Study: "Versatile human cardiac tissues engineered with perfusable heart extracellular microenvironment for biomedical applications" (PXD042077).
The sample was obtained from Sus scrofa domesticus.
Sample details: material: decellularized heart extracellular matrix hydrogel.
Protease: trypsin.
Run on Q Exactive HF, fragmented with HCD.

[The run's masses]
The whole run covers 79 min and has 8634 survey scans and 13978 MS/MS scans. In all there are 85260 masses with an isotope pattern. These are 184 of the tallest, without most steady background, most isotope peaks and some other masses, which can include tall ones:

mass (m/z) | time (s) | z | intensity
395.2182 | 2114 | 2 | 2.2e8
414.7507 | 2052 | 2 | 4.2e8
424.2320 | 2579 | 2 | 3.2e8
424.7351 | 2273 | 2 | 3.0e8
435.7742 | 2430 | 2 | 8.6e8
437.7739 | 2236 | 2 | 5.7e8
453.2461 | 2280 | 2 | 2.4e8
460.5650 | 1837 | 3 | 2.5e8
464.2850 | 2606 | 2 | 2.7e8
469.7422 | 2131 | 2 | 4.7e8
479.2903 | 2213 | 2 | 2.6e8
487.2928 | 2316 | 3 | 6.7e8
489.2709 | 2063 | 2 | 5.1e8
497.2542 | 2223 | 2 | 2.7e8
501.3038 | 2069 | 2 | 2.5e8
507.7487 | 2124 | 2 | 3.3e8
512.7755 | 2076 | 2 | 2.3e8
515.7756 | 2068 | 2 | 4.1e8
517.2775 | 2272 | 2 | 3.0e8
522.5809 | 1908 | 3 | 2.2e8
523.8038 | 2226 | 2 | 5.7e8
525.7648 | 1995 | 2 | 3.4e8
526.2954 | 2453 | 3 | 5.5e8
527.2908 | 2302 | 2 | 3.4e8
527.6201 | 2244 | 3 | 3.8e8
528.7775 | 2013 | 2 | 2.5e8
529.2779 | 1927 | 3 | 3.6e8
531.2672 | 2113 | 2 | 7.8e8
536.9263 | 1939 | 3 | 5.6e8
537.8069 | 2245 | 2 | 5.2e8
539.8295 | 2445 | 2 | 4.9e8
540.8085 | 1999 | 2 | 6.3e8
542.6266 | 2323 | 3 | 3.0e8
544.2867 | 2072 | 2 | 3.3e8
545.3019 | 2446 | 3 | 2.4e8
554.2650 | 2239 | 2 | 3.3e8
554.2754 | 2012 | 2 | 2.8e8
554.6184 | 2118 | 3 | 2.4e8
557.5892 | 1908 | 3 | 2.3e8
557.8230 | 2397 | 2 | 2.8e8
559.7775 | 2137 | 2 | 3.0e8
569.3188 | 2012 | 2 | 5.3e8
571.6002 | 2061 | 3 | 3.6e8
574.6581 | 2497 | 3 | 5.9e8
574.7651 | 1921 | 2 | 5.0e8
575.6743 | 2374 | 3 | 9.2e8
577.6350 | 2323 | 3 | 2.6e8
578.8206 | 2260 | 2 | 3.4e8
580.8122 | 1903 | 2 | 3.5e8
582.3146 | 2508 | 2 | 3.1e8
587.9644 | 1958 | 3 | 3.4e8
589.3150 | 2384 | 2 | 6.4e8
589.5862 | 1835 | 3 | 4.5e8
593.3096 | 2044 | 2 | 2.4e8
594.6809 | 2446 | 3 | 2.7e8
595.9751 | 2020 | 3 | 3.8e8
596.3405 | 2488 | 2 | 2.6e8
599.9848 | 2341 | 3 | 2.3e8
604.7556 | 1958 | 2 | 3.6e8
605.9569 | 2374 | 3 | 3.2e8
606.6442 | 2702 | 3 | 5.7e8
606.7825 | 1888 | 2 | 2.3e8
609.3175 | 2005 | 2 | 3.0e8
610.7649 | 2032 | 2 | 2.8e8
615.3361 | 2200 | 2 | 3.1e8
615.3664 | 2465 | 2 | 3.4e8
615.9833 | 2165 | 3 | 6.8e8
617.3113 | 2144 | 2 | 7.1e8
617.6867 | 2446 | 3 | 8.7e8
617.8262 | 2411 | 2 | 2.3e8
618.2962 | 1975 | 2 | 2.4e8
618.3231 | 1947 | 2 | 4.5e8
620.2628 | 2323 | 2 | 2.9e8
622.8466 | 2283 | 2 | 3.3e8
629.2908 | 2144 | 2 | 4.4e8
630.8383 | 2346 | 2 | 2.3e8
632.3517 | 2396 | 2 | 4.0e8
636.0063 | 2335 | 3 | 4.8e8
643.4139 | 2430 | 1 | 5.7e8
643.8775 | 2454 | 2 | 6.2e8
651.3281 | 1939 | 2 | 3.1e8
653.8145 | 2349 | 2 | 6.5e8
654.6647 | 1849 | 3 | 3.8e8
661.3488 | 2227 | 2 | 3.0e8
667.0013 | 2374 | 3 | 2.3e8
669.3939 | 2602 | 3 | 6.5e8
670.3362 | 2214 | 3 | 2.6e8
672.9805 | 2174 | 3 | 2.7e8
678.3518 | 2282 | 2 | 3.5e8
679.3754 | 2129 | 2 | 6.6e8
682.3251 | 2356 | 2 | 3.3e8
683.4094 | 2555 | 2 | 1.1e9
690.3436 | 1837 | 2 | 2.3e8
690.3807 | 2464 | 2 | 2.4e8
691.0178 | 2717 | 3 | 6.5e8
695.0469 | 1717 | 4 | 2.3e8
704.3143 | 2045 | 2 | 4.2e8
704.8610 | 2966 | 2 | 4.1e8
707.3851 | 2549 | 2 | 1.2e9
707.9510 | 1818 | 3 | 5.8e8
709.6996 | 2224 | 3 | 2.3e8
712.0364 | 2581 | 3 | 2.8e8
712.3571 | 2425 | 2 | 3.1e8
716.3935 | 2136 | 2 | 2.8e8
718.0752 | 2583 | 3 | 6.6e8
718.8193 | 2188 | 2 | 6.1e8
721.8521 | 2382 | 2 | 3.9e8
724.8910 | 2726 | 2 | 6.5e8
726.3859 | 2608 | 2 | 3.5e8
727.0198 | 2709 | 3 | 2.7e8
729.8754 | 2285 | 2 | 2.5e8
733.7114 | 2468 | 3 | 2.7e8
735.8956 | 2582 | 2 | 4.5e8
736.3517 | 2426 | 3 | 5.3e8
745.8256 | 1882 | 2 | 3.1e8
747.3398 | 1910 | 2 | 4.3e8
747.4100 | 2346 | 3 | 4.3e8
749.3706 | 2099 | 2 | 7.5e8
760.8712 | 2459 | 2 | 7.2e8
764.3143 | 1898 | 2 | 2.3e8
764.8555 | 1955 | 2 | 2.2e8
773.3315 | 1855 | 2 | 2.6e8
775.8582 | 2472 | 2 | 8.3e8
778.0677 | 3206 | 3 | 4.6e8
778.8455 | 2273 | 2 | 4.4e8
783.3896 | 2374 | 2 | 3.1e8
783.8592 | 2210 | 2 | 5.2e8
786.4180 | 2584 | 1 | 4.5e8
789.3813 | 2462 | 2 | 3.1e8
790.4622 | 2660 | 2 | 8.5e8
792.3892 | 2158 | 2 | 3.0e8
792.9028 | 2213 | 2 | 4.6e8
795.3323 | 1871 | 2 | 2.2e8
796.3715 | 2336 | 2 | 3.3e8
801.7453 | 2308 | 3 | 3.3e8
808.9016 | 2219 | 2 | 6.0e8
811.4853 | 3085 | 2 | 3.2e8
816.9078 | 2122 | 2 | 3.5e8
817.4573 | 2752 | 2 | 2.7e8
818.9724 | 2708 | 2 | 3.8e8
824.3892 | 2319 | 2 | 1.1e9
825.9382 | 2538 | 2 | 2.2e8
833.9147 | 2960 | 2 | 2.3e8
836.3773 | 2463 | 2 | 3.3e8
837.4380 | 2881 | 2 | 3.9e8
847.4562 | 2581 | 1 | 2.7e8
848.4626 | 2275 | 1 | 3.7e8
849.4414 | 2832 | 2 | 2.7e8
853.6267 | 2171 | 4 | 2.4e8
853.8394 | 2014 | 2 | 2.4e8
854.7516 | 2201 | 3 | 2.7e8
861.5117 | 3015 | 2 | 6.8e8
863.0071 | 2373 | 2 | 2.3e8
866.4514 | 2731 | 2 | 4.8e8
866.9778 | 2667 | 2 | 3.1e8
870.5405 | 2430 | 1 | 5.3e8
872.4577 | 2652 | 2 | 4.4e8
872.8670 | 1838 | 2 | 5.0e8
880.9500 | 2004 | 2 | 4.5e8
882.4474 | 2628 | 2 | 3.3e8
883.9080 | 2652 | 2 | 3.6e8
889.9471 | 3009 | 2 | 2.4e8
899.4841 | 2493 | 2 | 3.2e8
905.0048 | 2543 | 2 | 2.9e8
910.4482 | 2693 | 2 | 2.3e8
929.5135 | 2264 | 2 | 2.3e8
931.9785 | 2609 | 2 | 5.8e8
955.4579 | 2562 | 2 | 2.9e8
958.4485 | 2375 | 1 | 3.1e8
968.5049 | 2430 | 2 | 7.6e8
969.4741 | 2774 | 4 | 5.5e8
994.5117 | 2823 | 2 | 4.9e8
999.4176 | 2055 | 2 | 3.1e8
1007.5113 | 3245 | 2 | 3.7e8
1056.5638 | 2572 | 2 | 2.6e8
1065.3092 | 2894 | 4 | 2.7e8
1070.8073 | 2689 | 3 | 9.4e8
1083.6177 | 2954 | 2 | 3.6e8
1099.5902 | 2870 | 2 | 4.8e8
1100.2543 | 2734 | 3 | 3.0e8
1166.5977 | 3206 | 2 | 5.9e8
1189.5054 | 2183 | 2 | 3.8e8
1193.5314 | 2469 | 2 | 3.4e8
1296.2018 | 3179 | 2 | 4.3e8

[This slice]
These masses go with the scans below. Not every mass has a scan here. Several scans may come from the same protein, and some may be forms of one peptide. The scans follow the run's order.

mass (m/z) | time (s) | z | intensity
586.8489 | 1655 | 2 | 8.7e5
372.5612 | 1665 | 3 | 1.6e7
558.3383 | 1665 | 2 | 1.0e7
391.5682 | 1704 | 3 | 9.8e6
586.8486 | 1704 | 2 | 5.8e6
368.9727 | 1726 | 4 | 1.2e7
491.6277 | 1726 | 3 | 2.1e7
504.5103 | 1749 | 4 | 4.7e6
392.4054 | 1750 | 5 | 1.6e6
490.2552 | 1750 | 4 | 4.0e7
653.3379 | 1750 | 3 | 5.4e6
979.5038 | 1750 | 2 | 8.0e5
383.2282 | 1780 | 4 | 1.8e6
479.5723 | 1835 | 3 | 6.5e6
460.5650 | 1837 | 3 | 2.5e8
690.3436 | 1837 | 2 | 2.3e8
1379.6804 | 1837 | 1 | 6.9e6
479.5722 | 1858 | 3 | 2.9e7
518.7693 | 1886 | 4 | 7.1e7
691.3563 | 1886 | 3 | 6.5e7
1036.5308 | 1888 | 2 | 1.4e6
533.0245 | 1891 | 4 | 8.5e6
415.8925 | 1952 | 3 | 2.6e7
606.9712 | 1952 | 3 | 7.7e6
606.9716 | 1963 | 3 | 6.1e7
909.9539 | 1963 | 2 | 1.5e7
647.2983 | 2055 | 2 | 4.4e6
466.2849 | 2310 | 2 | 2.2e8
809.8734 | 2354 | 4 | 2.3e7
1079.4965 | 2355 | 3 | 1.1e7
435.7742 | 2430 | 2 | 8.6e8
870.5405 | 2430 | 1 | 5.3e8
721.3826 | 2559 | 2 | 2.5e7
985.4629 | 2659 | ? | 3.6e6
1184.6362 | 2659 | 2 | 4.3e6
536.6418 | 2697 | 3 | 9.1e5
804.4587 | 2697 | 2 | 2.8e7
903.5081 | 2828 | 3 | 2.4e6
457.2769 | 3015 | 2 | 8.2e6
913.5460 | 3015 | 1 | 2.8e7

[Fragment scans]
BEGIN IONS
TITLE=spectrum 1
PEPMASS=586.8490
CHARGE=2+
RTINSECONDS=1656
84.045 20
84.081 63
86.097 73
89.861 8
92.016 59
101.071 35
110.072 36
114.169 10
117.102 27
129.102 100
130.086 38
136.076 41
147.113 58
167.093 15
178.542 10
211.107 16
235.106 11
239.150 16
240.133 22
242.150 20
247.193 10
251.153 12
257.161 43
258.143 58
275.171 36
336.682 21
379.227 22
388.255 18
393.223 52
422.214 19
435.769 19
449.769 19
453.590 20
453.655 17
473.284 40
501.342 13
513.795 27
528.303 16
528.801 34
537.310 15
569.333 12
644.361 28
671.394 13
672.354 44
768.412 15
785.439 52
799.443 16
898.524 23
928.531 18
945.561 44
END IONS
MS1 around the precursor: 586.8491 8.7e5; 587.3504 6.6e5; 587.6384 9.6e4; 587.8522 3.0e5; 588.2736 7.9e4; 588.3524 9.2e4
Proposed peptide: VQH[+57.0215]IHLLQK
Confidence: moderate, 70%
Fragment ions:
y1	147.113
y2	275.171
y3	388.255
y4	501.342
y7	945.561
y7 2+	473.284
y8 2+	537.310
b3	422.214
b5	672.354
b5 2+	336.682
b6	785.439
b6 2+	393.223
b7	898.524
b7 2+	449.769
b8 2+	513.795
y1-H2O	129.102
y1-NH3	130.086
y2-H2O	257.161
y2-NH3	258.143
y7-NH3	928.531
y8-NH3 2+	528.801
b2-NH3	211.107
b6-NH3	768.412
a5	644.361
internal LQ	242.150
imm Q-NH3	84.045
imm K-NH3	84.081
imm L/I	86.097
imm Q	101.071
imm H	110.072

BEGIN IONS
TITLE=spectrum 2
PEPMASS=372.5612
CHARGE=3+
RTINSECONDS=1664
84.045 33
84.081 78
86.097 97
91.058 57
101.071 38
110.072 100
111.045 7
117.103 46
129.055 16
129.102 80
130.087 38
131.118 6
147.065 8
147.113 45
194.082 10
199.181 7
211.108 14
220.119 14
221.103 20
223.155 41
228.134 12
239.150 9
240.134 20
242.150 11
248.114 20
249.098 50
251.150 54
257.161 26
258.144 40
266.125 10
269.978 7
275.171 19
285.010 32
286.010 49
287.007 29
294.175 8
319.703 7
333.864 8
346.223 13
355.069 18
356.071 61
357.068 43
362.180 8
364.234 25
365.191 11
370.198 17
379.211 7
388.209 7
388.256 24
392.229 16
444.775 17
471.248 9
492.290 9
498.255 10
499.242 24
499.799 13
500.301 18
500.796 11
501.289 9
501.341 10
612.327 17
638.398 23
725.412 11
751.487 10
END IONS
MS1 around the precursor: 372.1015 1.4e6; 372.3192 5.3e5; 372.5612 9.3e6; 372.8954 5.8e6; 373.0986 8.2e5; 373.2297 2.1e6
Proposed peptide: VQHIHLLQK
Confidence: very strong, 99%
Fragment ions:
y1	147.113
y2	275.171
y3	388.256
y4	501.341
y5	638.398
y5 2+	319.703
y6	751.487
y7 2+	444.775
b2	228.134
b3	365.191
y1-H2O	129.102
y1-NH3	130.087
y2-H2O	257.161
y2-NH3	258.144
b2-NH3	211.108
internal IHL	364.234
internal QHI	379.211
internal HIH	388.209
internal HLLQ	492.290
internal HIHL	501.289
imm Q-NH3	84.045
imm K-NH3	84.081
imm L/I	86.097
imm Q	101.071
imm H	110.072

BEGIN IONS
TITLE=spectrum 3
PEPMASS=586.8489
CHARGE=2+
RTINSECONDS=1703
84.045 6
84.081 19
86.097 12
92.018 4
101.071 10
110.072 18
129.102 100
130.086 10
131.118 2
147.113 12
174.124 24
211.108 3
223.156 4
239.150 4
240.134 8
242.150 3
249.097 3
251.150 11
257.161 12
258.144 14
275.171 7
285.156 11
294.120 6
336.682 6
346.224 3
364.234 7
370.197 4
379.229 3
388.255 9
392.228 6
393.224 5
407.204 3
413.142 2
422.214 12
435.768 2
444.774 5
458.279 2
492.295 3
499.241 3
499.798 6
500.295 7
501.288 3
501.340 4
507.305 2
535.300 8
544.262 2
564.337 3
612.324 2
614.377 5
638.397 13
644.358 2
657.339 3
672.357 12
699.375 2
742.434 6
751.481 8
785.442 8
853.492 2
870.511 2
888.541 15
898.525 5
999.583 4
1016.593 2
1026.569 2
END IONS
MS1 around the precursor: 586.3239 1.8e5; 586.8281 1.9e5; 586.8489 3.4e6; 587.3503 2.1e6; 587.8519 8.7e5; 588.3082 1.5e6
Against scan 2, the neutral mass is about 57.02 Da heavier. Shared peaks include that scan's y1, y2, y3, y4, y5, y6 and y7 2+. Moved by the same mass: scan 2's b2 to 285.156, b3 to 422.214.
Proposed peptide: [+57.0215]-VQHIHLLQK
Confidence: strong, 90%
Fragment ions:
y1	147.113
y2	275.171
y3	388.255
y4	501.340
y5	638.397
y6	751.481
y7	888.541
y7 2+	444.774
y8	1016.593
b2	285.156
b3	422.214
b4	535.300
b5	672.357
b5 2+	336.682
b6	785.442
b6 2+	393.224
b7	898.525
y1-NH3	130.086
y2-NH3	258.144
y8-NH3 2+	500.295
a1	129.102
a2	257.161
a4	507.305
a5	644.358
internal HI-CO	223.156
internal LQ	242.150
internal HI	251.150
internal IHL	364.234
internal HLLQ	492.295
imm Q-NH3	84.045
imm K-NH3	84.081
imm L/I	86.097
imm Q	101.071
imm H	110.072

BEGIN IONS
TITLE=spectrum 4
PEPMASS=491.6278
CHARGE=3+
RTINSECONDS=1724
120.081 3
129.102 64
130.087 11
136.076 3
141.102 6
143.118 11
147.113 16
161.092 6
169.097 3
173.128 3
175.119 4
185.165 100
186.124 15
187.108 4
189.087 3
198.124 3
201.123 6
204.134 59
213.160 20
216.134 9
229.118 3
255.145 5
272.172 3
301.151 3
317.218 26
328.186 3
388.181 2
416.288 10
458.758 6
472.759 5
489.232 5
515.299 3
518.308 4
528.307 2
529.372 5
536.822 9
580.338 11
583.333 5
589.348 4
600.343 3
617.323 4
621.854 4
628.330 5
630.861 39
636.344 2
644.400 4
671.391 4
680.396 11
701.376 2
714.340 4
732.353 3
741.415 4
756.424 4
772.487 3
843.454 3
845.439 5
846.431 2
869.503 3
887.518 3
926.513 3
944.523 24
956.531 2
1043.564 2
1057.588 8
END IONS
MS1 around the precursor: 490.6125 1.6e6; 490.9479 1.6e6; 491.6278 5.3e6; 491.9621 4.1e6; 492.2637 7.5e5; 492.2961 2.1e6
Proposed peptide: LVTSKGDKDIVIGK
Confidence: very strong, 99%
Fragment ions:
y1	147.113
y2	204.134
y3	317.218
y4	416.288
y5	529.372
y6	644.400
y7	772.487
y8	887.518
y10 2+	536.822
y11 2+	580.338
y12 2+	630.861
y13 2+	680.396
b2	213.160
b7	701.376
b9 2+	472.759
b10	1057.588
y1-H2O	129.102
y1-NH3	130.087
y2-H2O	186.124
y2-NH3	187.108
y8-H2O	869.503
y10-NH3 2+	528.307
y12-H2O 2+	621.854
y13-H2O 2+	671.391
a2	185.165
internal TS-CO	161.092
internal VT-CO	173.128
internal TS	189.087
internal SK-H2O	198.124
internal VT	201.123
internal SK	216.134
internal DI	229.118
internal KGD	301.151
internal DIV	328.186
internal SKGD	388.181

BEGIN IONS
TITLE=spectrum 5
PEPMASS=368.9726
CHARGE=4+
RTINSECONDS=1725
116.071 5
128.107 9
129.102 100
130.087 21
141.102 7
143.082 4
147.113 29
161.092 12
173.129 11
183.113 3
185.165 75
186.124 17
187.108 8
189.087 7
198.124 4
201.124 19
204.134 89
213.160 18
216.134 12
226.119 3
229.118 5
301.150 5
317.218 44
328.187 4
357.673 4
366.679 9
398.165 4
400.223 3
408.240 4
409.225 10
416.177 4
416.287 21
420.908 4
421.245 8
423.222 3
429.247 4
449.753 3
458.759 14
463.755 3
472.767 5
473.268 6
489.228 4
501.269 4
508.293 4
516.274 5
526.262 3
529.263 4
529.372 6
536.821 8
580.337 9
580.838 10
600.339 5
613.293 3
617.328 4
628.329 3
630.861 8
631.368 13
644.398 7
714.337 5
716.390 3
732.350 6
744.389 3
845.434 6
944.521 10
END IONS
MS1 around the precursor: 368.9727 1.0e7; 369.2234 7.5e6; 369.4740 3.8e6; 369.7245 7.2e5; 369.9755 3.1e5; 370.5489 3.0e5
Same neutral mass as scan 4, in a different charge state and at about the same time. Shared peaks include that scan's y2, y3, y4, y5, y6, y10 2+, y11 2+ and y12 2+.
Proposed peptide: LVTSKGDKDIVIGK
Confidence: very strong, 99%
Fragment ions:
y1	147.113
y2	204.134
y3	317.218
y4	416.287
y5	529.372
y6	644.398
y10 2+	536.821
y11 2+	580.337
y12 2+	630.861
y12 3+	420.908
b2	213.160
y1-H2O	129.102
y1-NH3	130.087
y2-H2O	186.124
y2-NH3	187.108
b9-H2O 2+	463.755
a2	185.165
internal TS-CO	161.092
internal VT-CO	173.129
internal VT-H2O	183.113
internal TS	189.087
internal SK-H2O	198.124
internal VT	201.124
internal SK	216.134
internal DI	229.118
internal KGD	301.150
internal DIV	328.187
internal GDKD	416.177
internal KGDK	429.247
y11 2+ isotope	580.838

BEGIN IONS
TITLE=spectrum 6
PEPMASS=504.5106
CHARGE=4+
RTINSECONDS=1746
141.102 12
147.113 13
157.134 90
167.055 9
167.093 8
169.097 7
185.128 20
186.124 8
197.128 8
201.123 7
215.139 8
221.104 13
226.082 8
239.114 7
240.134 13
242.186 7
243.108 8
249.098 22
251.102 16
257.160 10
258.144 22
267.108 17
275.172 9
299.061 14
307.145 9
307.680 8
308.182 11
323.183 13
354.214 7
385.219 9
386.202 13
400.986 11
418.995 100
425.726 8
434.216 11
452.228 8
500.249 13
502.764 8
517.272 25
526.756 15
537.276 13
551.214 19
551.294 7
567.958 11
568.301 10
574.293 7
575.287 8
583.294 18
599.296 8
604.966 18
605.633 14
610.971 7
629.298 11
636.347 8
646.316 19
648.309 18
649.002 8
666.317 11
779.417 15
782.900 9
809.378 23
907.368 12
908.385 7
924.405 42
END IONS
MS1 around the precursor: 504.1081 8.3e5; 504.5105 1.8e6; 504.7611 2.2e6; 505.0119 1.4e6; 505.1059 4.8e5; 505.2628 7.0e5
Proposed peptide: ALEH[+57.0215]KVDLKDYENQQK
Confidence: very weak, 30%
Other candidates: [+57.0215]-ALEHKVDLKDYENQQK (very weak, 30%); ALEHK[+57.0215]VDLKDYENQQK (very weak, 20%)
These differ only in where the modification sits.
Fragment ions (best match):
y1	147.113
y2	275.172
y4	517.272
y5	646.316
y6	809.378
y7	924.405
y8 2+	526.756
y9 2+	583.294
y13 3+	567.958
y14 3+	610.971
b2	185.128
b5	636.347
b7 2+	425.726
y2-H2O	257.160
y2-NH3	258.144
y3-H2O	385.219
y3-NH3	386.202
y9-H2O 2+	574.293
a2	157.134
internal LK	242.186
internal NQ	243.108
internal H[+57.0215]K	323.183
internal EH[+57.0215]K-H2O	434.216
internal EH[+57.0215]K	452.228
internal H[+57.0215]KVD	537.276
internal EH[+57.0215]KV	551.294

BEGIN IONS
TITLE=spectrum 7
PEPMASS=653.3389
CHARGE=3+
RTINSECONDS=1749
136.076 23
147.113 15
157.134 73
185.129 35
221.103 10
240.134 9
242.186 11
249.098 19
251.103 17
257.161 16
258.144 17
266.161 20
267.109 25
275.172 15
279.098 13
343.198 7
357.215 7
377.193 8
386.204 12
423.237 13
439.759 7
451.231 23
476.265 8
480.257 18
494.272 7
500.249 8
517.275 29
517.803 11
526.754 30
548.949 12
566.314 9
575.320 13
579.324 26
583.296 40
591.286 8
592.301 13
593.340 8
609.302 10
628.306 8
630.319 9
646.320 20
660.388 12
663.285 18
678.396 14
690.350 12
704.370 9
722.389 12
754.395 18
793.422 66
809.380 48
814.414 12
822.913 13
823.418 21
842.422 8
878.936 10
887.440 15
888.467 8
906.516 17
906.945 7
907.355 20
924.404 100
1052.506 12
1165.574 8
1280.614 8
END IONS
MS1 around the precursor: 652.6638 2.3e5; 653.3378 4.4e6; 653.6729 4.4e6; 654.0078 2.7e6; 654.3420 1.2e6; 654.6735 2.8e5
Proposed peptide: ALEHKVDLKDYENQQK
Confidence: very strong, 99%
Fragment ions:
y1	147.113
y2	275.172
y4	517.275
y5	646.320
y6	809.380
y7	924.404
y8	1052.506
y8 2+	526.754
y9	1165.574
y9 2+	583.296
y10	1280.614
y11 2+	690.350
y12 2+	754.395
y13 2+	822.913
y13 3+	548.949
y14 2+	887.440
b2	185.129
b4	451.231
b5	579.324
b6	678.396
b7	793.422
b8	906.516
b9 2+	517.803
b10 2+	575.320
b14 2+	842.422
y2-H2O	257.161
y2-NH3	258.144
y3-NH3	386.204
y4-NH3	500.249
y5-H2O	628.306
y13-NH3 2+	814.414
y14-NH3 2+	878.936
b6-H2O	660.388
b10-H2O 2+	566.314
a2	157.134
a4	423.237
internal LK	242.186
internal EH-H2O	249.098
internal DY-CO	251.103
internal HK	266.161
internal EH	267.109
internal DY	279.098
internal KVD	343.198
internal DLK	357.215
internal HKVD	480.257
internal EHKV	494.272
imm Y	136.076
y13 2+ isotope	823.418

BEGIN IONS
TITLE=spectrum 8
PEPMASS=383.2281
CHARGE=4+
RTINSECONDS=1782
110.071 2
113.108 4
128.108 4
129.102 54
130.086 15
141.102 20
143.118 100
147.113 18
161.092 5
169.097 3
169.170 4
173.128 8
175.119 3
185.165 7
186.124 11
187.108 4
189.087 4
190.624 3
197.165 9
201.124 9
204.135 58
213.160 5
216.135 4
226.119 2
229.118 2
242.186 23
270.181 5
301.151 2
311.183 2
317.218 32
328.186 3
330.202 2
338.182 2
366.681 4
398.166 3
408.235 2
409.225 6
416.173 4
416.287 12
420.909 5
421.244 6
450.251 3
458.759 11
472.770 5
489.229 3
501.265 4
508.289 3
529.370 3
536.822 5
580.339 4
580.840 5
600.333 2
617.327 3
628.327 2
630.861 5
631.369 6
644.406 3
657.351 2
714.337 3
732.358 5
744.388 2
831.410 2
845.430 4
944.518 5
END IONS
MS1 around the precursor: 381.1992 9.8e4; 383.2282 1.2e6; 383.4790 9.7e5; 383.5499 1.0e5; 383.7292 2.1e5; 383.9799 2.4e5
Relative to scan 4, this peptide measures about 57.02 Da heavier. Shared peaks include scan 4's y1, y2, y3, y4, y5, y10 2+, y11 2+ and y12 2+. Shifted by that mass, divided by the ion's charge: scan 4's b2 to 270.181, b9 2+ to 501.265.
Proposed peptide: [+57.0215]-LVTSKGDKDIVIGK
Confidence: moderate, 70%
Fragment ions:
y1	147.113
y2	204.135
y3	317.218
y4	416.287
y5	529.370
y9 2+	472.770
y10 2+	536.822
y11 2+	580.339
y12 2+	630.861
y12 3+	420.909
b2	270.181
b9 2+	501.265
y1-H2O	129.102
y1-NH3	130.086
y2-H2O	186.124
y2-NH3	187.108
a1	143.118
a2	242.186
internal TS-CO	161.092
internal VT-CO	173.128
internal IV-CO	185.165
internal TS	189.087
internal VT	201.124
internal IV	213.160
internal SK	216.135
internal DI	229.118
internal KGD	301.151
internal DIV	328.186
y12 3+ isotope	421.244
y11 2+ isotope	580.840

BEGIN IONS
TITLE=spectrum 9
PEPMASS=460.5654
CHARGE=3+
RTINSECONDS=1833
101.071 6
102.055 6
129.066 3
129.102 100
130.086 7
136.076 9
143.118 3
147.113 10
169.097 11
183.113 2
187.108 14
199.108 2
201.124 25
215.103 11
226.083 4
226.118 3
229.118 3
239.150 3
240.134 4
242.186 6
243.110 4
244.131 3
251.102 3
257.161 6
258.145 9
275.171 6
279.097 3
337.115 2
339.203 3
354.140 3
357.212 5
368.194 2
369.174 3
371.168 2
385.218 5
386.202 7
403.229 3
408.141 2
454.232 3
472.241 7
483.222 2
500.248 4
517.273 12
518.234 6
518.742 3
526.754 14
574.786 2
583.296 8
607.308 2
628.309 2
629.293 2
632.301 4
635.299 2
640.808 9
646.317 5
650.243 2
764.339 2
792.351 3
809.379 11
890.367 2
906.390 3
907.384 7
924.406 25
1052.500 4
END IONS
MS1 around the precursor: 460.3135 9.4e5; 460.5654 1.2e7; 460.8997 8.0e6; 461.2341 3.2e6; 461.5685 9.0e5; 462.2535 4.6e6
Against scan 7, the neutral mass is about 578.32 Da lighter. Recurring here: that scan's y2, y4, y5, y6, y7, y8, y8 2+ and y9 2+. Moved by the same mass: that scan's b7 to 215.103 (b2 here).
Proposed peptide: VDLKDYENQQK
Confidence: very strong, 99%
Fragment ions:
y1	147.113
y2	275.171
y3	403.229
y4	517.273
y5	646.317
y6	809.379
y7	924.406
y8	1052.500
y8 2+	526.754
y9 2+	583.296
y10 2+	640.808
b2	215.103
y1-H2O	129.102
y1-NH3	130.086
y2-H2O	257.161
y2-NH3	258.145
y3-H2O	385.218
y3-NH3	386.202
y4-NH3	500.248
y5-H2O	628.309
y5-NH3	629.293
y6-NH3	792.351
y7-H2O	906.390
y7-NH3	907.384
y9-NH3 2+	574.786
y10-NH3 2+	632.301
a2	187.108
internal DL-CO	201.124
internal DL	229.118
internal LK	242.186
internal NQ	243.110
internal KD	244.131
internal DY-CO	251.102
internal DY	279.097
internal DLK	357.212
internal NQQ	371.168
internal DYE	408.141
internal DLKD	472.241
imm Q	101.071
imm E	102.055
imm Y	136.076

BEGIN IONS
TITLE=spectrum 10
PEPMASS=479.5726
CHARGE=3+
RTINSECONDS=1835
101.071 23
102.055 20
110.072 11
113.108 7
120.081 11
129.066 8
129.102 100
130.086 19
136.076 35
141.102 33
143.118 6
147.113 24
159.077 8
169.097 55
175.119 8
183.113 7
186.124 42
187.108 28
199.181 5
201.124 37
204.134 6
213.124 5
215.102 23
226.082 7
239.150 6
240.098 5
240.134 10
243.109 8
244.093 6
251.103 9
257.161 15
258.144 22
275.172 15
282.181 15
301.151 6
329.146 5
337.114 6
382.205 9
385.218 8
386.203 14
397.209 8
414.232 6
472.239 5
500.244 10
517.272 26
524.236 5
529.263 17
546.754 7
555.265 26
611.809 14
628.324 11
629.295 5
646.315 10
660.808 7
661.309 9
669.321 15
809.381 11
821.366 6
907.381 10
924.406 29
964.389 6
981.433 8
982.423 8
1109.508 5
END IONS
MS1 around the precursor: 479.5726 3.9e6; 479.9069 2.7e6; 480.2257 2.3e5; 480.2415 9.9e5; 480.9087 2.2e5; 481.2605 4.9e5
Proposed peptide: VDLK[+57.0215]DYENQQK
Confidence: weak, 45%
Other candidates: VDLKD[+57.0215]YENQQK (very weak, 30%)
These differ only in where the modification sits.
Fragment ions (best match):
y1	147.113
y2	275.172
y4	517.272
y5	646.315
y6	809.381
y7	924.406
y8 2+	555.265
y9 2+	611.809
y10 2+	669.321
b2	215.102
y1-H2O	129.102
y1-NH3	130.086
y2-H2O	257.161
y2-NH3	258.144
y3-H2O	385.218
y3-NH3	386.203
y4-NH3	500.244
y5-NH3	629.295
y7-NH3	907.381
y8-NH3 2+	546.754
y10-NH3 2+	660.808
a2	187.108
internal DLK[+57.0215]	414.232
internal DLK[+57.0215]D	529.263
imm Q	101.071
imm E	102.055
imm Y	136.076
y10-NH3 2+ isotope	661.309

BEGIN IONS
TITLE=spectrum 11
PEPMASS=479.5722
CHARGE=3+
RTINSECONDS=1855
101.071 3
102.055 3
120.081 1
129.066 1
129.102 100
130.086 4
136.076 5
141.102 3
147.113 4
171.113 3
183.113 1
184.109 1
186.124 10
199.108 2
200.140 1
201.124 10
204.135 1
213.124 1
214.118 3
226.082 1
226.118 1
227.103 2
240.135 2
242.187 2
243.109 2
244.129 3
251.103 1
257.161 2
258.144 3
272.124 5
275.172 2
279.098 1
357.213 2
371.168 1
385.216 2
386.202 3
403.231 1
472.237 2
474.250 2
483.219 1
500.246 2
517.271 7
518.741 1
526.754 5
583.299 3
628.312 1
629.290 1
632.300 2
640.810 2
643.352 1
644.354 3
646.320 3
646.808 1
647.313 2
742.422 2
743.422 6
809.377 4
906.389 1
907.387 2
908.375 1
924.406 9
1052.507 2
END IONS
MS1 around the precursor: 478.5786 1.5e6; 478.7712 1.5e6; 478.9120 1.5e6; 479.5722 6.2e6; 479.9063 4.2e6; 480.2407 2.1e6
Against scan 9, the neutral mass is about 57.02 Da heavier. Shared peaks include scan 9's y4, y5, y6, y7, y8, y8 2+, y9 2+ and y10 2+. Moved by the same mass: scan 9's b2 to 272.124.
Proposed peptide: [+57.0215]-VDLKDYENQQK
Confidence: strong, 90%
Fragment ions:
y1	147.113
y2	275.172
y3	403.231
y4	517.271
y5	646.320
y6	809.377
y7	924.406
y8	1052.507
y8 2+	526.754
y9 2+	583.299
y10 2+	640.810
b2	272.124
y1-NH3	130.086
y2-H2O	257.161
y2-NH3	258.144
y3-NH3	386.202
y4-NH3	500.246
y5-H2O	628.312
y5-NH3	629.290
y7-H2O	906.389
y7-NH3	907.387
y10-NH3 2+	632.300
a1	129.102
a2	244.129
a3	357.213
internal LK	242.187
internal NQ	243.109
internal DY-CO	251.103
internal DY	279.098
internal NQQ	371.168
imm Q	101.071
imm E	102.055
imm Y	136.076

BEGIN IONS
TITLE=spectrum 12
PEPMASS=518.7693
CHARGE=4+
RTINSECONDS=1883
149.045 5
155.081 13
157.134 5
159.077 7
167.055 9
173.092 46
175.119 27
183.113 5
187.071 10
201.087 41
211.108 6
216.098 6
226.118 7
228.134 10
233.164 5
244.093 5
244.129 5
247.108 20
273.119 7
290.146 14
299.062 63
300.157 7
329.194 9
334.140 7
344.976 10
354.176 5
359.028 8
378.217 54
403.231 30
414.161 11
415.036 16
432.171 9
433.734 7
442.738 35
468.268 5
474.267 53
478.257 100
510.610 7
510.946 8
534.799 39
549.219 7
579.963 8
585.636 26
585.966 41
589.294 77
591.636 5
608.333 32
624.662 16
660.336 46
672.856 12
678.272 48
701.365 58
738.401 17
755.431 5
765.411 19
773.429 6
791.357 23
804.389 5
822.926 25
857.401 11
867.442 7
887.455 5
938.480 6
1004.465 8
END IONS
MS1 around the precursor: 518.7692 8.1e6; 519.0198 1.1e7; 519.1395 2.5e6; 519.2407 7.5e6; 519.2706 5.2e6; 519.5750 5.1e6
Proposed peptide: AEVQDKGEFLAEGGGVRGPR
Confidence: very strong, 99%
Fragment ions:
y1	175.119
y3	329.194
y8	755.431
y8 2+	378.217
y9 2+	442.738
y10 2+	478.257
y11 2+	534.799
y12 2+	608.333
y13 2+	672.856
y14 2+	701.365
y15 2+	765.411
y15 3+	510.610
y16 2+	822.926
y17 3+	591.636
y18 3+	624.662
b2	201.087
b3	300.157
b8	857.401
b9	1004.465
y4-NH3	468.268
y8-NH3	738.401
y9-NH3	867.442
y9-H2O 2+	433.734
y10-NH3	938.480
a2	173.092
internal GP	155.081
internal GE-CO	159.077
internal GE	187.071
internal QD-CO	216.098
internal VQ	228.134
internal QD	244.093
internal DK	244.129
internal GEF	334.140
y15 3+ isotope	510.946

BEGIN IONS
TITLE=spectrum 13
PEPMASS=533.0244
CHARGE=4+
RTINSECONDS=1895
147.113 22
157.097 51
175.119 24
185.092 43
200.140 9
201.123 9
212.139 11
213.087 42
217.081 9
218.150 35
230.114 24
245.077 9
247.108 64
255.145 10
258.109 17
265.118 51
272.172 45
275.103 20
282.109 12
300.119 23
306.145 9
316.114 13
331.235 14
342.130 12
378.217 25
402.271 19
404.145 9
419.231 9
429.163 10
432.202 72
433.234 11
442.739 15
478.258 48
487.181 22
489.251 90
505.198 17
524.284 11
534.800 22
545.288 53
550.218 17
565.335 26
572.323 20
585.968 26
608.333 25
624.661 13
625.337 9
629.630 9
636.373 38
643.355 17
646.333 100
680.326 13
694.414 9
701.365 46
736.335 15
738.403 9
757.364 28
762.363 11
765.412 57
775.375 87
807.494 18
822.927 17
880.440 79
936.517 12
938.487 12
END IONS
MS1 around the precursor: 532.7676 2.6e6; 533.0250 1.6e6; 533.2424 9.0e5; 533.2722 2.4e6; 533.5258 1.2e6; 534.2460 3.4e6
Relative to scan 12, the neutral mass is about 57.02 Da heavier. Shared peaks include scan 12's y9 2+, y10 2+, y11 2+, y12 2+, y14 2+, y15 2+, y16 2+ and y18 3+. Shifted by that mass: that scan's b2 to 258.109.
Proposed peptide: [+57.0215]-AEVQDKGEFLAEGGGVRGPR
Confidence: moderate, 65%
Fragment ions:
y1	175.119
y2	272.172
y8 2+	378.217
y9 2+	442.739
y10 2+	478.258
y11 2+	534.800
y12 2+	608.333
y14 2+	701.365
y15 2+	765.412
y16 2+	822.927
y18 3+	624.661
b2	258.109
y2-NH3	255.145
y8-NH3	738.403
y10-NH3	938.487
b14-NH3 2+	736.335
a2	230.114

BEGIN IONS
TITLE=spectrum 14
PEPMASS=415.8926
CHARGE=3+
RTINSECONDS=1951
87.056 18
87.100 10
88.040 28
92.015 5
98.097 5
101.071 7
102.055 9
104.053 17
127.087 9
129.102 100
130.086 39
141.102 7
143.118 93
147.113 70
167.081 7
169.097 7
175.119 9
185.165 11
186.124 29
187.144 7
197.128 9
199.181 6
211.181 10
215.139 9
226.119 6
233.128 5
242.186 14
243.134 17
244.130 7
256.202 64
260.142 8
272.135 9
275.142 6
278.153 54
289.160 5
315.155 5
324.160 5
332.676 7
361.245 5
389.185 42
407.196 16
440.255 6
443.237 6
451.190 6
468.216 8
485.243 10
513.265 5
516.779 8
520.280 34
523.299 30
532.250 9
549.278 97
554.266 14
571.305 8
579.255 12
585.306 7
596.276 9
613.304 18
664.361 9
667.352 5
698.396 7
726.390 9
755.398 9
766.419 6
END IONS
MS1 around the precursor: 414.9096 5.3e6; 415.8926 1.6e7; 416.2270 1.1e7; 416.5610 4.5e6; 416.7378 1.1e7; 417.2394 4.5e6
Proposed peptide: NVRDQLIEMK
Confidence: very strong, 99%
Fragment ions:
y1	147.113
y2	278.153
y3	407.196
y4	520.280
y8 2+	516.779
b4	485.243
b5	613.304
b6	726.390
y1-H2O	129.102
y1-NH3	130.086
y2-H2O	260.142
y3-H2O	389.185
b4-NH3	468.216
b5-NH3	596.276
a1	87.056
a2	186.124
a5	585.306
a6	698.396
imm D	88.040
imm Q	101.071
imm E	102.055
imm M	104.053

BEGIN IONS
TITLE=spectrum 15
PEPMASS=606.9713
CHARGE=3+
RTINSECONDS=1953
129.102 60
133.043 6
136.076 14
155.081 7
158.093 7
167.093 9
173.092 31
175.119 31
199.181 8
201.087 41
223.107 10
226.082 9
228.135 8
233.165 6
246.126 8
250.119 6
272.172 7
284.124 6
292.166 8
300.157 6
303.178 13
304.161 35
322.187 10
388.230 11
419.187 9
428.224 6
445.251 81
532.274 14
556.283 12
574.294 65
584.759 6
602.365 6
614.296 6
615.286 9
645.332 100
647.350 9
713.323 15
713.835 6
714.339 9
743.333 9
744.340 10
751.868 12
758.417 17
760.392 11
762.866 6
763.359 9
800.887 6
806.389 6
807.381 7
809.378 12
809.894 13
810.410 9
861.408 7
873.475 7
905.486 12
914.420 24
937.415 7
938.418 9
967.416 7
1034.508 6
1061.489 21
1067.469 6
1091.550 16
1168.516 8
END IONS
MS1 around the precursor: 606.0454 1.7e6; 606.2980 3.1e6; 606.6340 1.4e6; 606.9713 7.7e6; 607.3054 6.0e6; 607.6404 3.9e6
Proposed peptide: AEVQDK[+57.0215]GEFLAEGGGVR
Confidence: weak, 45%
Other candidates: AEVQD[+57.0215]KGEFLAEGGGVR (very weak, 20%); AEVQDKGE[+57.0215]FLAEGGGVR (very weak, 5%)
These differ only in where the modification sits.
Fragment ions (best match):
y1	175.119
y4	388.230
y5	445.251
y6	574.294
y7	645.332
y8	758.417
y9	905.486
y11	1091.550
b2	201.087
b3	300.157
b8	914.420
b9	1061.489
y1-NH3	158.093
y5-NH3	428.224
y6-H2O	556.283
y14-NH3 2+	751.868
a2	173.092
internal VQ	228.135

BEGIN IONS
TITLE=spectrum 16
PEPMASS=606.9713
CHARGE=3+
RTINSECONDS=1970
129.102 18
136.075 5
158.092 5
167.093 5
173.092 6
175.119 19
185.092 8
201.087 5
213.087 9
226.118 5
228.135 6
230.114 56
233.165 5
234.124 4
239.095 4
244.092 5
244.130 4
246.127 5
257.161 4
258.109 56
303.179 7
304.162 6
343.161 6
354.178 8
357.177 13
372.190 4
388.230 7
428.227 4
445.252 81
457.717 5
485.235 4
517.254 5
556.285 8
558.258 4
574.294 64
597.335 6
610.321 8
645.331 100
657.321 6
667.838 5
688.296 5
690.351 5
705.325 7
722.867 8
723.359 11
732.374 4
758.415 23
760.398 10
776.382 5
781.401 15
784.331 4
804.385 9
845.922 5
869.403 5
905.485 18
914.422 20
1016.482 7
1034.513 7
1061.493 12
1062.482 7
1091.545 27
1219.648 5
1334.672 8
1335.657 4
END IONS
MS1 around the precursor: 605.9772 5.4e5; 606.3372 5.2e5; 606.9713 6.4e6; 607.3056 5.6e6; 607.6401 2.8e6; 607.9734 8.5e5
Proposed peptide: [+57.0215]-AEVQDKGEFLAEGGGVR
Confidence: strong, 85%
Fragment ions:
y1	175.119
y4	388.230
y5	445.252
y6	574.294
y7	645.331
y8	758.415
y9	905.485
y11	1091.545
y12	1219.648
y12 2+	610.321
y13	1334.672
y13 2+	667.838
y15 2+	781.401
y16 2+	845.922
b2	258.109
b3	357.177
b4	485.235
b8	914.422
b8 2+	457.717
b9	1061.493
y1-NH3	158.092
y2-NH3	257.161
y5-NH3	428.227
y6-H2O	556.285
y14-H2O 2+	722.867
y14-NH3 2+	723.359
a2	230.114
internal AE-CO	173.092
internal AE	201.087
internal VQ	228.135
internal QD	244.092
internal DK	244.130
internal VQD	343.161
internal QDK	372.190

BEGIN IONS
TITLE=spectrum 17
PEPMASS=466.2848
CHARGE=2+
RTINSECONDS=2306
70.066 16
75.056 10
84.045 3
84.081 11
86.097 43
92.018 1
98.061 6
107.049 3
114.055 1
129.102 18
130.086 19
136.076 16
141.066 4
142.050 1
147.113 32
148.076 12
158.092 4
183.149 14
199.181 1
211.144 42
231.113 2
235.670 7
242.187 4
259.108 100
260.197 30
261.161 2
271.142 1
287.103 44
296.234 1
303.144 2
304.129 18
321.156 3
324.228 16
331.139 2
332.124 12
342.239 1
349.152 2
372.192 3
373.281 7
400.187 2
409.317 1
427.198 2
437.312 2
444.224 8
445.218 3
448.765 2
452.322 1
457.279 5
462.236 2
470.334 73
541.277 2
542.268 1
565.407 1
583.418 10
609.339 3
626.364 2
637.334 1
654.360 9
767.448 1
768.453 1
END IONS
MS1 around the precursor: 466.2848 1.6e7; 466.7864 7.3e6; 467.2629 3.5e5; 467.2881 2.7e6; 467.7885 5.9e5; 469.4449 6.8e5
Proposed peptide: [+57.0215]-QYLPLIK
Confidence: very weak, 30%
Fragment ions:
y1	147.113
y2	260.197
y3	373.281
y4	470.334
y4 2+	235.670
y5	583.418
b2	349.152
b3	462.236
y1-H2O	129.102
y1-NH3	130.086
y2-H2O	242.187
y4-H2O	452.322
b2-H2O	331.139
b2-NH3	332.124
b3-H2O	444.224
b4-H2O	541.277
b5-H2O	654.360
b6-H2O	767.448
a1	158.092
a2	321.156
p-H2O 2+	457.279
internal LP-CO	183.149
internal LP	211.144
internal LPL	324.228
internal LPLI	437.312
imm P	70.066
imm Q-NH3	84.045
imm K-NH3	84.081
imm L/I	86.097
imm Y	136.076

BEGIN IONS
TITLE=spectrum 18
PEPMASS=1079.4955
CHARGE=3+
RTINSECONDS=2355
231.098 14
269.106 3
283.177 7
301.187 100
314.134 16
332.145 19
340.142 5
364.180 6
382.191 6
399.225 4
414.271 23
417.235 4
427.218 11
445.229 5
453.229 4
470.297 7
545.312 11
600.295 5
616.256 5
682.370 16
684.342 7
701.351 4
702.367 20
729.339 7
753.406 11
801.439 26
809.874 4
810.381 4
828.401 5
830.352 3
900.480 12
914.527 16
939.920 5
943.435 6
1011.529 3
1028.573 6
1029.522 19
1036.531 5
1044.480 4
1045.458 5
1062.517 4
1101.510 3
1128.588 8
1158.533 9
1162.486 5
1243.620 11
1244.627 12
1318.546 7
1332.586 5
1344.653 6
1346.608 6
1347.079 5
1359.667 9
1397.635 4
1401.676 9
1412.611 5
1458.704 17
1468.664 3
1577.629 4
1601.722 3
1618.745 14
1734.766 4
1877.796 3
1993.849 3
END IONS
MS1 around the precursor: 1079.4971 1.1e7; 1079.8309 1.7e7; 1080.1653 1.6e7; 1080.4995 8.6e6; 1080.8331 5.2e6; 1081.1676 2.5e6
Proposed peptide: TETIKEVINSEDGSDC[+57.0215]GGTDVEFAHMLPGK
Confidence: very strong, 99%
Fragment ions:
y3	301.187
y4	414.271
y5	545.312
y6	682.370
y7	753.406
y8	900.480
y9	1029.522
y10	1128.588
y11	1243.620
y12	1344.653
y13	1401.676
y13 2+	701.351
y14	1458.704
y18	1877.796
y25 2+	1332.586
b2	231.098
b3	332.145
b4	445.229
b6	702.367
b7	801.439
b8	914.527
b9	1028.573
b11	1244.627
b12	1359.667
b15	1618.745
b15 2+	809.874
b19	1993.849
b25 2+	1346.608
b27 2+	1468.664
y3-H2O	283.177
b3-H2O	314.134
b4-H2O	427.218
b9-NH3	1011.529
b15-NH3	1601.722
a4	417.235
internal HM	269.106
internal AHM	340.142
internal HML	382.191
internal AHML	453.229
internal IKEV	470.297
b15 2+ isotope	810.381

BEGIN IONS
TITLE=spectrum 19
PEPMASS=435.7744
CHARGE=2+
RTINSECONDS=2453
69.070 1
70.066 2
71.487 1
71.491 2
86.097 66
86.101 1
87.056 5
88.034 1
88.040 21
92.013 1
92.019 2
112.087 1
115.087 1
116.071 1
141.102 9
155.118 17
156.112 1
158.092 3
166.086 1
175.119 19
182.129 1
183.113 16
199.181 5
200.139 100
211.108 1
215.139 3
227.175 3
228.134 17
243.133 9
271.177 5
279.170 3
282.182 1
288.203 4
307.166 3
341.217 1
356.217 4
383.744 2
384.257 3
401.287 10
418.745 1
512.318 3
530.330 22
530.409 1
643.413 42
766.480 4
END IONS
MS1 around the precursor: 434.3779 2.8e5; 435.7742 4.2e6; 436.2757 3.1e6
Proposed peptide: NIIELLR
Confidence: strong, 95%
Fragment ions:
y1	175.119
y2	288.203
y3	401.287
y4	530.330
y5	643.413
b2	228.134
b3	341.217
y1-NH3	158.092
y2-NH3	271.177
y3-NH3	384.257
y4-H2O	512.318
b2-NH3	211.108
a1	87.056
a2	200.139
internal II-CO	199.181
internal IE-CO	215.139
internal II	227.175
internal IE	243.133
internal IIE	356.217
imm L/I	86.097
imm R-NH3	112.087

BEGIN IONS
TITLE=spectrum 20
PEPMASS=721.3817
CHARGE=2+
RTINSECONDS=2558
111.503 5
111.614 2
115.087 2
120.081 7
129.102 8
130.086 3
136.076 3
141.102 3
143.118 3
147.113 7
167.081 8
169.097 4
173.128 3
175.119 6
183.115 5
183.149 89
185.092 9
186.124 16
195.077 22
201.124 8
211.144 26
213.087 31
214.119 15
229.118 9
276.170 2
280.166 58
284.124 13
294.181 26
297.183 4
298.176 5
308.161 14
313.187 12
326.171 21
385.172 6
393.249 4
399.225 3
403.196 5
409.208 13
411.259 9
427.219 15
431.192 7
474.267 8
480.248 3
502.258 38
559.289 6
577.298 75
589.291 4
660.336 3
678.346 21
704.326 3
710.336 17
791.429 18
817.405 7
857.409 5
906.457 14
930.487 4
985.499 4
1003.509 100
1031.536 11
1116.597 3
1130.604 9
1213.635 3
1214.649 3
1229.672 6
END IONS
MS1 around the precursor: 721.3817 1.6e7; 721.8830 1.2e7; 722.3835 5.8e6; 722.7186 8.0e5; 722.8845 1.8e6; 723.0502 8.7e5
Proposed peptide: [+27.9949]-ISPLPDITPADFK
Confidence: moderate, 65%
Other candidates: IS[+27.9949]PLPDITPADFK (very weak, 20%)
These differ only in where the modification sits.
Fragment ions (best match):
y1	147.113
y2	294.181
y3	409.208
y4	480.248
y5	577.298
y6	678.346
y7	791.429
y8	906.457
y9	1003.509
y9 2+	502.258
y10	1116.597
y11	1213.635
b2	229.118
b3	326.171
y1-H2O	129.102
y1-NH3	130.086
y2-H2O	276.170
y5-H2O	559.289
y6-H2O	660.336
y9-H2O	985.499
b3-H2O	308.161
a2	201.124
a3	298.176
internal PA-CO	141.102
internal SP-H2O	167.081
internal PA	169.097
internal PL-CO	183.149
internal SP	185.092
internal PL	211.144
internal PD	213.087
internal PAD	284.124
internal TPAD	385.172
internal PDIT	427.219
internal PADF	431.192
imm F	120.081
y11 isotope	1214.649

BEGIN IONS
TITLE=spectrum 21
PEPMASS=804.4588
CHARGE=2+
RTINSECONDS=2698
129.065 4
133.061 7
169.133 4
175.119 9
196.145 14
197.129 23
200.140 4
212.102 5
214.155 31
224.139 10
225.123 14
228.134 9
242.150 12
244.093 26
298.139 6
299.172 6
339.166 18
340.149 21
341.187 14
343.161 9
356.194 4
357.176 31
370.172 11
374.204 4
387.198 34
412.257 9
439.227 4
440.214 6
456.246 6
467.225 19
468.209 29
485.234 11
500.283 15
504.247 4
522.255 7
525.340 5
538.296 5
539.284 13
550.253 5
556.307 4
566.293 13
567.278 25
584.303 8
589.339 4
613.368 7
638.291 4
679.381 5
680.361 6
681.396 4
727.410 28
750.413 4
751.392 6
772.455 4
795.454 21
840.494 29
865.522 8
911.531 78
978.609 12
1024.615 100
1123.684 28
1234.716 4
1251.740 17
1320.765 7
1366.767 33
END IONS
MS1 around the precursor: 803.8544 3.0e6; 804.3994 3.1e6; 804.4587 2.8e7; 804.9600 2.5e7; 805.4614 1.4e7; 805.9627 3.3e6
Proposed peptide: QLDQVIAINLLPS[+27.9949]R
Confidence: strong, 90%
Fragment ions:
y1	175.119
y3	387.198
y4	500.283
y5	613.368
y6	727.410
y7	840.494
y8	911.531
y9	1024.615
y10	1123.684
y11	1251.740
y12	1366.767
b2	242.150
b3	357.176
b4	485.234
b5	584.303
y3-NH3	370.172
y11-NH3	1234.716
b2-H2O	224.139
b2-NH3	225.123
b3-H2O	339.166
b3-NH3	340.149
b4-H2O	467.225
b4-NH3	468.209
b5-H2O	566.293
b5-NH3	567.278
b6-H2O	679.381
b6-NH3	680.361
b7-H2O	750.413
b7-NH3	751.392
a2	214.155
a5	556.307
p-H2O 2+	795.454
internal QV-CO	200.140
internal QV	228.134
internal DQ	244.093
internal AIN	299.172
internal DQV	343.161
internal QVIA	412.257
internal LDQV	456.246

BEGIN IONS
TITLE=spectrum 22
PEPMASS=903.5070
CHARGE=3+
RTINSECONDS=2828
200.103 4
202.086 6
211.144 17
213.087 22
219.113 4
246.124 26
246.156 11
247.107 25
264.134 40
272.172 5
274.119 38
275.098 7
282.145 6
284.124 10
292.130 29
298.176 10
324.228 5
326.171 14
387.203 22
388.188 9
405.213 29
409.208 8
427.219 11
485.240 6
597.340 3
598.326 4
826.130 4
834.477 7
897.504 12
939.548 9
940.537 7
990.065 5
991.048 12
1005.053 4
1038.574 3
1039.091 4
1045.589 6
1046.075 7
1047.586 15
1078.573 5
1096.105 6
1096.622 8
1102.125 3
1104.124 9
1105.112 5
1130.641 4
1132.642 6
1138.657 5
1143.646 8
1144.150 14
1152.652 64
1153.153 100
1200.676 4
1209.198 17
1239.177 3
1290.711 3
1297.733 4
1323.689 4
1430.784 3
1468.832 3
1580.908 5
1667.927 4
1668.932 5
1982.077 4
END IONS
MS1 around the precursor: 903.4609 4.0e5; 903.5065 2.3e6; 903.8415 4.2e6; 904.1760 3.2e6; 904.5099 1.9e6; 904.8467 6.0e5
Proposed peptide: QYLPLIKISPLPDITPADFKTQ[-17.0265]AR
Confidence: very weak, 30%
Fragment ions:
y2	246.156
y18 2+	991.048
y19 2+	1047.586
y20 2+	1104.124
y21 2+	1152.652
y22 2+	1209.198
b2	292.130
b3	405.213
y19-H2O 2+	1038.574
y21-H2O 2+	1143.646
y22-NH3 2+	1200.676
b2-H2O	274.119
b3-H2O	387.203
b3-NH3	388.188
b4-NH3	485.240
b5-H2O	597.340
b5-NH3	598.326
a2	264.134
p-H2O 3+	897.504
internal LP	211.144
internal PD	213.087
internal PAD	284.124
internal ISP	298.176
internal LPL	324.228
internal LPD	326.171
internal PDIT	427.219
y21-H2O 2+ isotope	1144.150
y21 2+ isotope	1153.153

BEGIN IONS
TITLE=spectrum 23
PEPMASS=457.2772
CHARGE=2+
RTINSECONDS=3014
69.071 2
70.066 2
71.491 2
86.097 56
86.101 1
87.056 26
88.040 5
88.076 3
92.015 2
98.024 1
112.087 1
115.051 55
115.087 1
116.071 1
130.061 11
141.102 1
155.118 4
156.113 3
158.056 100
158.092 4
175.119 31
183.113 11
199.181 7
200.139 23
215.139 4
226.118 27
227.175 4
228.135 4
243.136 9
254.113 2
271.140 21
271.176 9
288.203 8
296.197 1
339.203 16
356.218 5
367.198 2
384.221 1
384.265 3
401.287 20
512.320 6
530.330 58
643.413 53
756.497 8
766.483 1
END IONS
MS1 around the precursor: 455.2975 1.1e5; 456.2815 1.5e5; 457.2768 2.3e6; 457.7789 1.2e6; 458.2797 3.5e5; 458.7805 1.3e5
Against scan 19, the neutral mass is about 43.01 Da heavier. Recurring here: scan 19's y1, y2, y3, y4 and y5. Moved by the same mass: that scan's b2 to 271.140, b3 to 384.221.
Proposed peptide: [+43.0058]-NIIELLR
Confidence: strong, 85%
Fragment ions:
y1	175.119
y2	288.203
y3	401.287
y4	530.330
y5	643.413
y6	756.497
b1	158.056
b2	271.140
b3	384.221
y1-NH3	158.092
y2-NH3	271.176
y3-NH3	384.265
y4-H2O	512.320
b2-NH3	254.113
b3-NH3	367.198
a1	130.061
internal II-CO	199.181
internal IE-CO	215.139
internal II	227.175
internal IE	243.136
internal IIE	356.218
imm L/I	86.097
imm N	87.056
imm R-NH3	112.087

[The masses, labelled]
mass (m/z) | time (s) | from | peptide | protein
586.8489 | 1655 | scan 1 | VQH[+57.0215]IHLLQK (uncertain) | Fibrinogen alpha chain (A0A8D1JIP8), if the peptide is right
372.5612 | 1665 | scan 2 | VQHIHLLQK | Fibrinogen alpha chain (A0A8D1JIP8)
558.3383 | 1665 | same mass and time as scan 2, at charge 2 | VQHIHLLQK | Fibrinogen alpha chain (A0A8D1JIP8)
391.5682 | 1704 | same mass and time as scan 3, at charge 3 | [+57.0215]-VQHIHLLQK | Fibrinogen alpha chain (A0A8D1JIP8)
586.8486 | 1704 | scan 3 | [+57.0215]-VQHIHLLQK | Fibrinogen alpha chain (A0A8D1JIP8)
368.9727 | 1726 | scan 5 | LVTSKGDKDIVIGK | Fibrinogen alpha chain (A0A8D1JIP8)
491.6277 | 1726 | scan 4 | LVTSKGDKDIVIGK | Fibrinogen alpha chain (A0A8D1JIP8)
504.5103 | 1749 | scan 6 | ALEH[+57.0215]KVDLKDYENQQK (site uncertain) | Fibrinogen alpha chain (A0A8D1JIP8)
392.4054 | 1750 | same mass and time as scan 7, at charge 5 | ALEHKVDLKDYENQQK | Fibrinogen alpha chain (A0A8D1JIP8)
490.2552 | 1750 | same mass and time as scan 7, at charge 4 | ALEHKVDLKDYENQQK | Fibrinogen alpha chain (A0A8D1JIP8)
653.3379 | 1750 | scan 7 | ALEHKVDLKDYENQQK | Fibrinogen alpha chain (A0A8D1JIP8)
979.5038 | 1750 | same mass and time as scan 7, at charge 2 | ALEHKVDLKDYENQQK | Fibrinogen alpha chain (A0A8D1JIP8)
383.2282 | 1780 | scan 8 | [+57.0215]-LVTSKGDKDIVIGK (uncertain) | Fibrinogen alpha chain (A0A8D1JIP8), if the peptide is right
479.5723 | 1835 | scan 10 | VDLK[+57.0215]DYENQQK (only a guess) | Fibrinogen alpha chain (A0A8D1JIP8), if the peptide is right
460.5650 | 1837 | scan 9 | VDLKDYENQQK | Fibrinogen alpha chain (A0A8D1JIP8)
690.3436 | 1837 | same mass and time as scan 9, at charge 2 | VDLKDYENQQK | Fibrinogen alpha chain (A0A8D1JIP8)
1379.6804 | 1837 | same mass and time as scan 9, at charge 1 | VDLKDYENQQK | Fibrinogen alpha chain (A0A8D1JIP8)
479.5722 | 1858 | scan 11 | [+57.0215]-VDLKDYENQQK | Fibrinogen alpha chain (A0A8D1JIP8)
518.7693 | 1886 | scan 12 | AEVQDKGEFLAEGGGVRGPR | Fibrinogen alpha chain (A0A8D1JIP8)
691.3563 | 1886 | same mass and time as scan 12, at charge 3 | AEVQDKGEFLAEGGGVRGPR | Fibrinogen alpha chain (A0A8D1JIP8)
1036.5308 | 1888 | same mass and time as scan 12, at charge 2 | AEVQDKGEFLAEGGGVRGPR | Fibrinogen alpha chain (A0A8D1JIP8)
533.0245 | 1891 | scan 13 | [+57.0215]-AEVQDKGEFLAEGGGVRGPR (uncertain) | Fibrinogen alpha chain (A0A8D1JIP8), if the peptide is right
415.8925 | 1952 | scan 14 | NVRDQLIEMK | Fibrinogen alpha chain (A0A8D1JIP8)
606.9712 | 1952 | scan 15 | AEVQDK[+57.0215]GEFLAEGGGVR (only a guess) | Fibrinogen alpha chain (A0A8D1JIP8), if the peptide is right
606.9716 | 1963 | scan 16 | [+57.0215]-AEVQDKGEFLAEGGGVR | Fibrinogen alpha chain (A0A8D1JIP8)
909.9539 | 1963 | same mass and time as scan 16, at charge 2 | [+57.0215]-AEVQDKGEFLAEGGGVR | Fibrinogen alpha chain (A0A8D1JIP8)
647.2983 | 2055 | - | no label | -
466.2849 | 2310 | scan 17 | [+57.0215]-QYLPLIK (only a guess) | Fibrinogen alpha chain (A0A8D1JIP8), if the peptide is right
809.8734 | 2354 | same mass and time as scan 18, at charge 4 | TETIKEVINSEDGSDC[+57.0215]GGTDVEFAHMLPGK | Fibrinogen alpha chain (A0A8D1JIP8)
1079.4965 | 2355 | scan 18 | TETIKEVINSEDGSDC[+57.0215]GGTDVEFAHMLPGK | Fibrinogen alpha chain (A0A8D1JIP8)
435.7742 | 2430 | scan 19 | NIIELLR | Fibrinogen alpha chain (A0A8D1JIP8)
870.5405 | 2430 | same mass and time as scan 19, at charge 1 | NIIELLR | Fibrinogen alpha chain (A0A8D1JIP8)
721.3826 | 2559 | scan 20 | [+27.9949]-ISPLPDITPADFK (site uncertain) | Fibrinogen alpha chain (A0A8D1JIP8)
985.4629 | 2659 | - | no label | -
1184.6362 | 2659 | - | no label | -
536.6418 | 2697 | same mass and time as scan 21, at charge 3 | QLDQVIAINLLPS[+27.9949]R | Fibrinogen alpha chain (A0A8D1JIP8)
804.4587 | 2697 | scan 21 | QLDQVIAINLLPS[+27.9949]R | Fibrinogen alpha chain (A0A8D1JIP8)
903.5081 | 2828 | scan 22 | QYLPLIKISPLPDITPADFKTQ[-17.0265]AR (only a guess) | Fibrinogen alpha chain (A0A8D1JIP8), if the peptide is right
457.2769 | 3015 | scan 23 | [+43.0058]-NIIELLR | Fibrinogen alpha chain (A0A8D1JIP8)
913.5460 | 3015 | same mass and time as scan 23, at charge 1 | [+43.0058]-NIIELLR | Fibrinogen alpha chain (A0A8D1JIP8)

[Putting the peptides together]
- Scans 2, 3, 4, 5, 6, 7, 9, 11, 12, 14, 16, 18, 19, 20, 21 and 23: 11 peptides of Fibrinogen alpha chain (A0A8D1JIP8). These scans cover residues 20-39, 109-115, 150-168, 188-217, 227-239, 498-511 and 541-570 of its 923 residues. Scans 1, 8, 10, 13, 15, 17 and 22 may belong here too.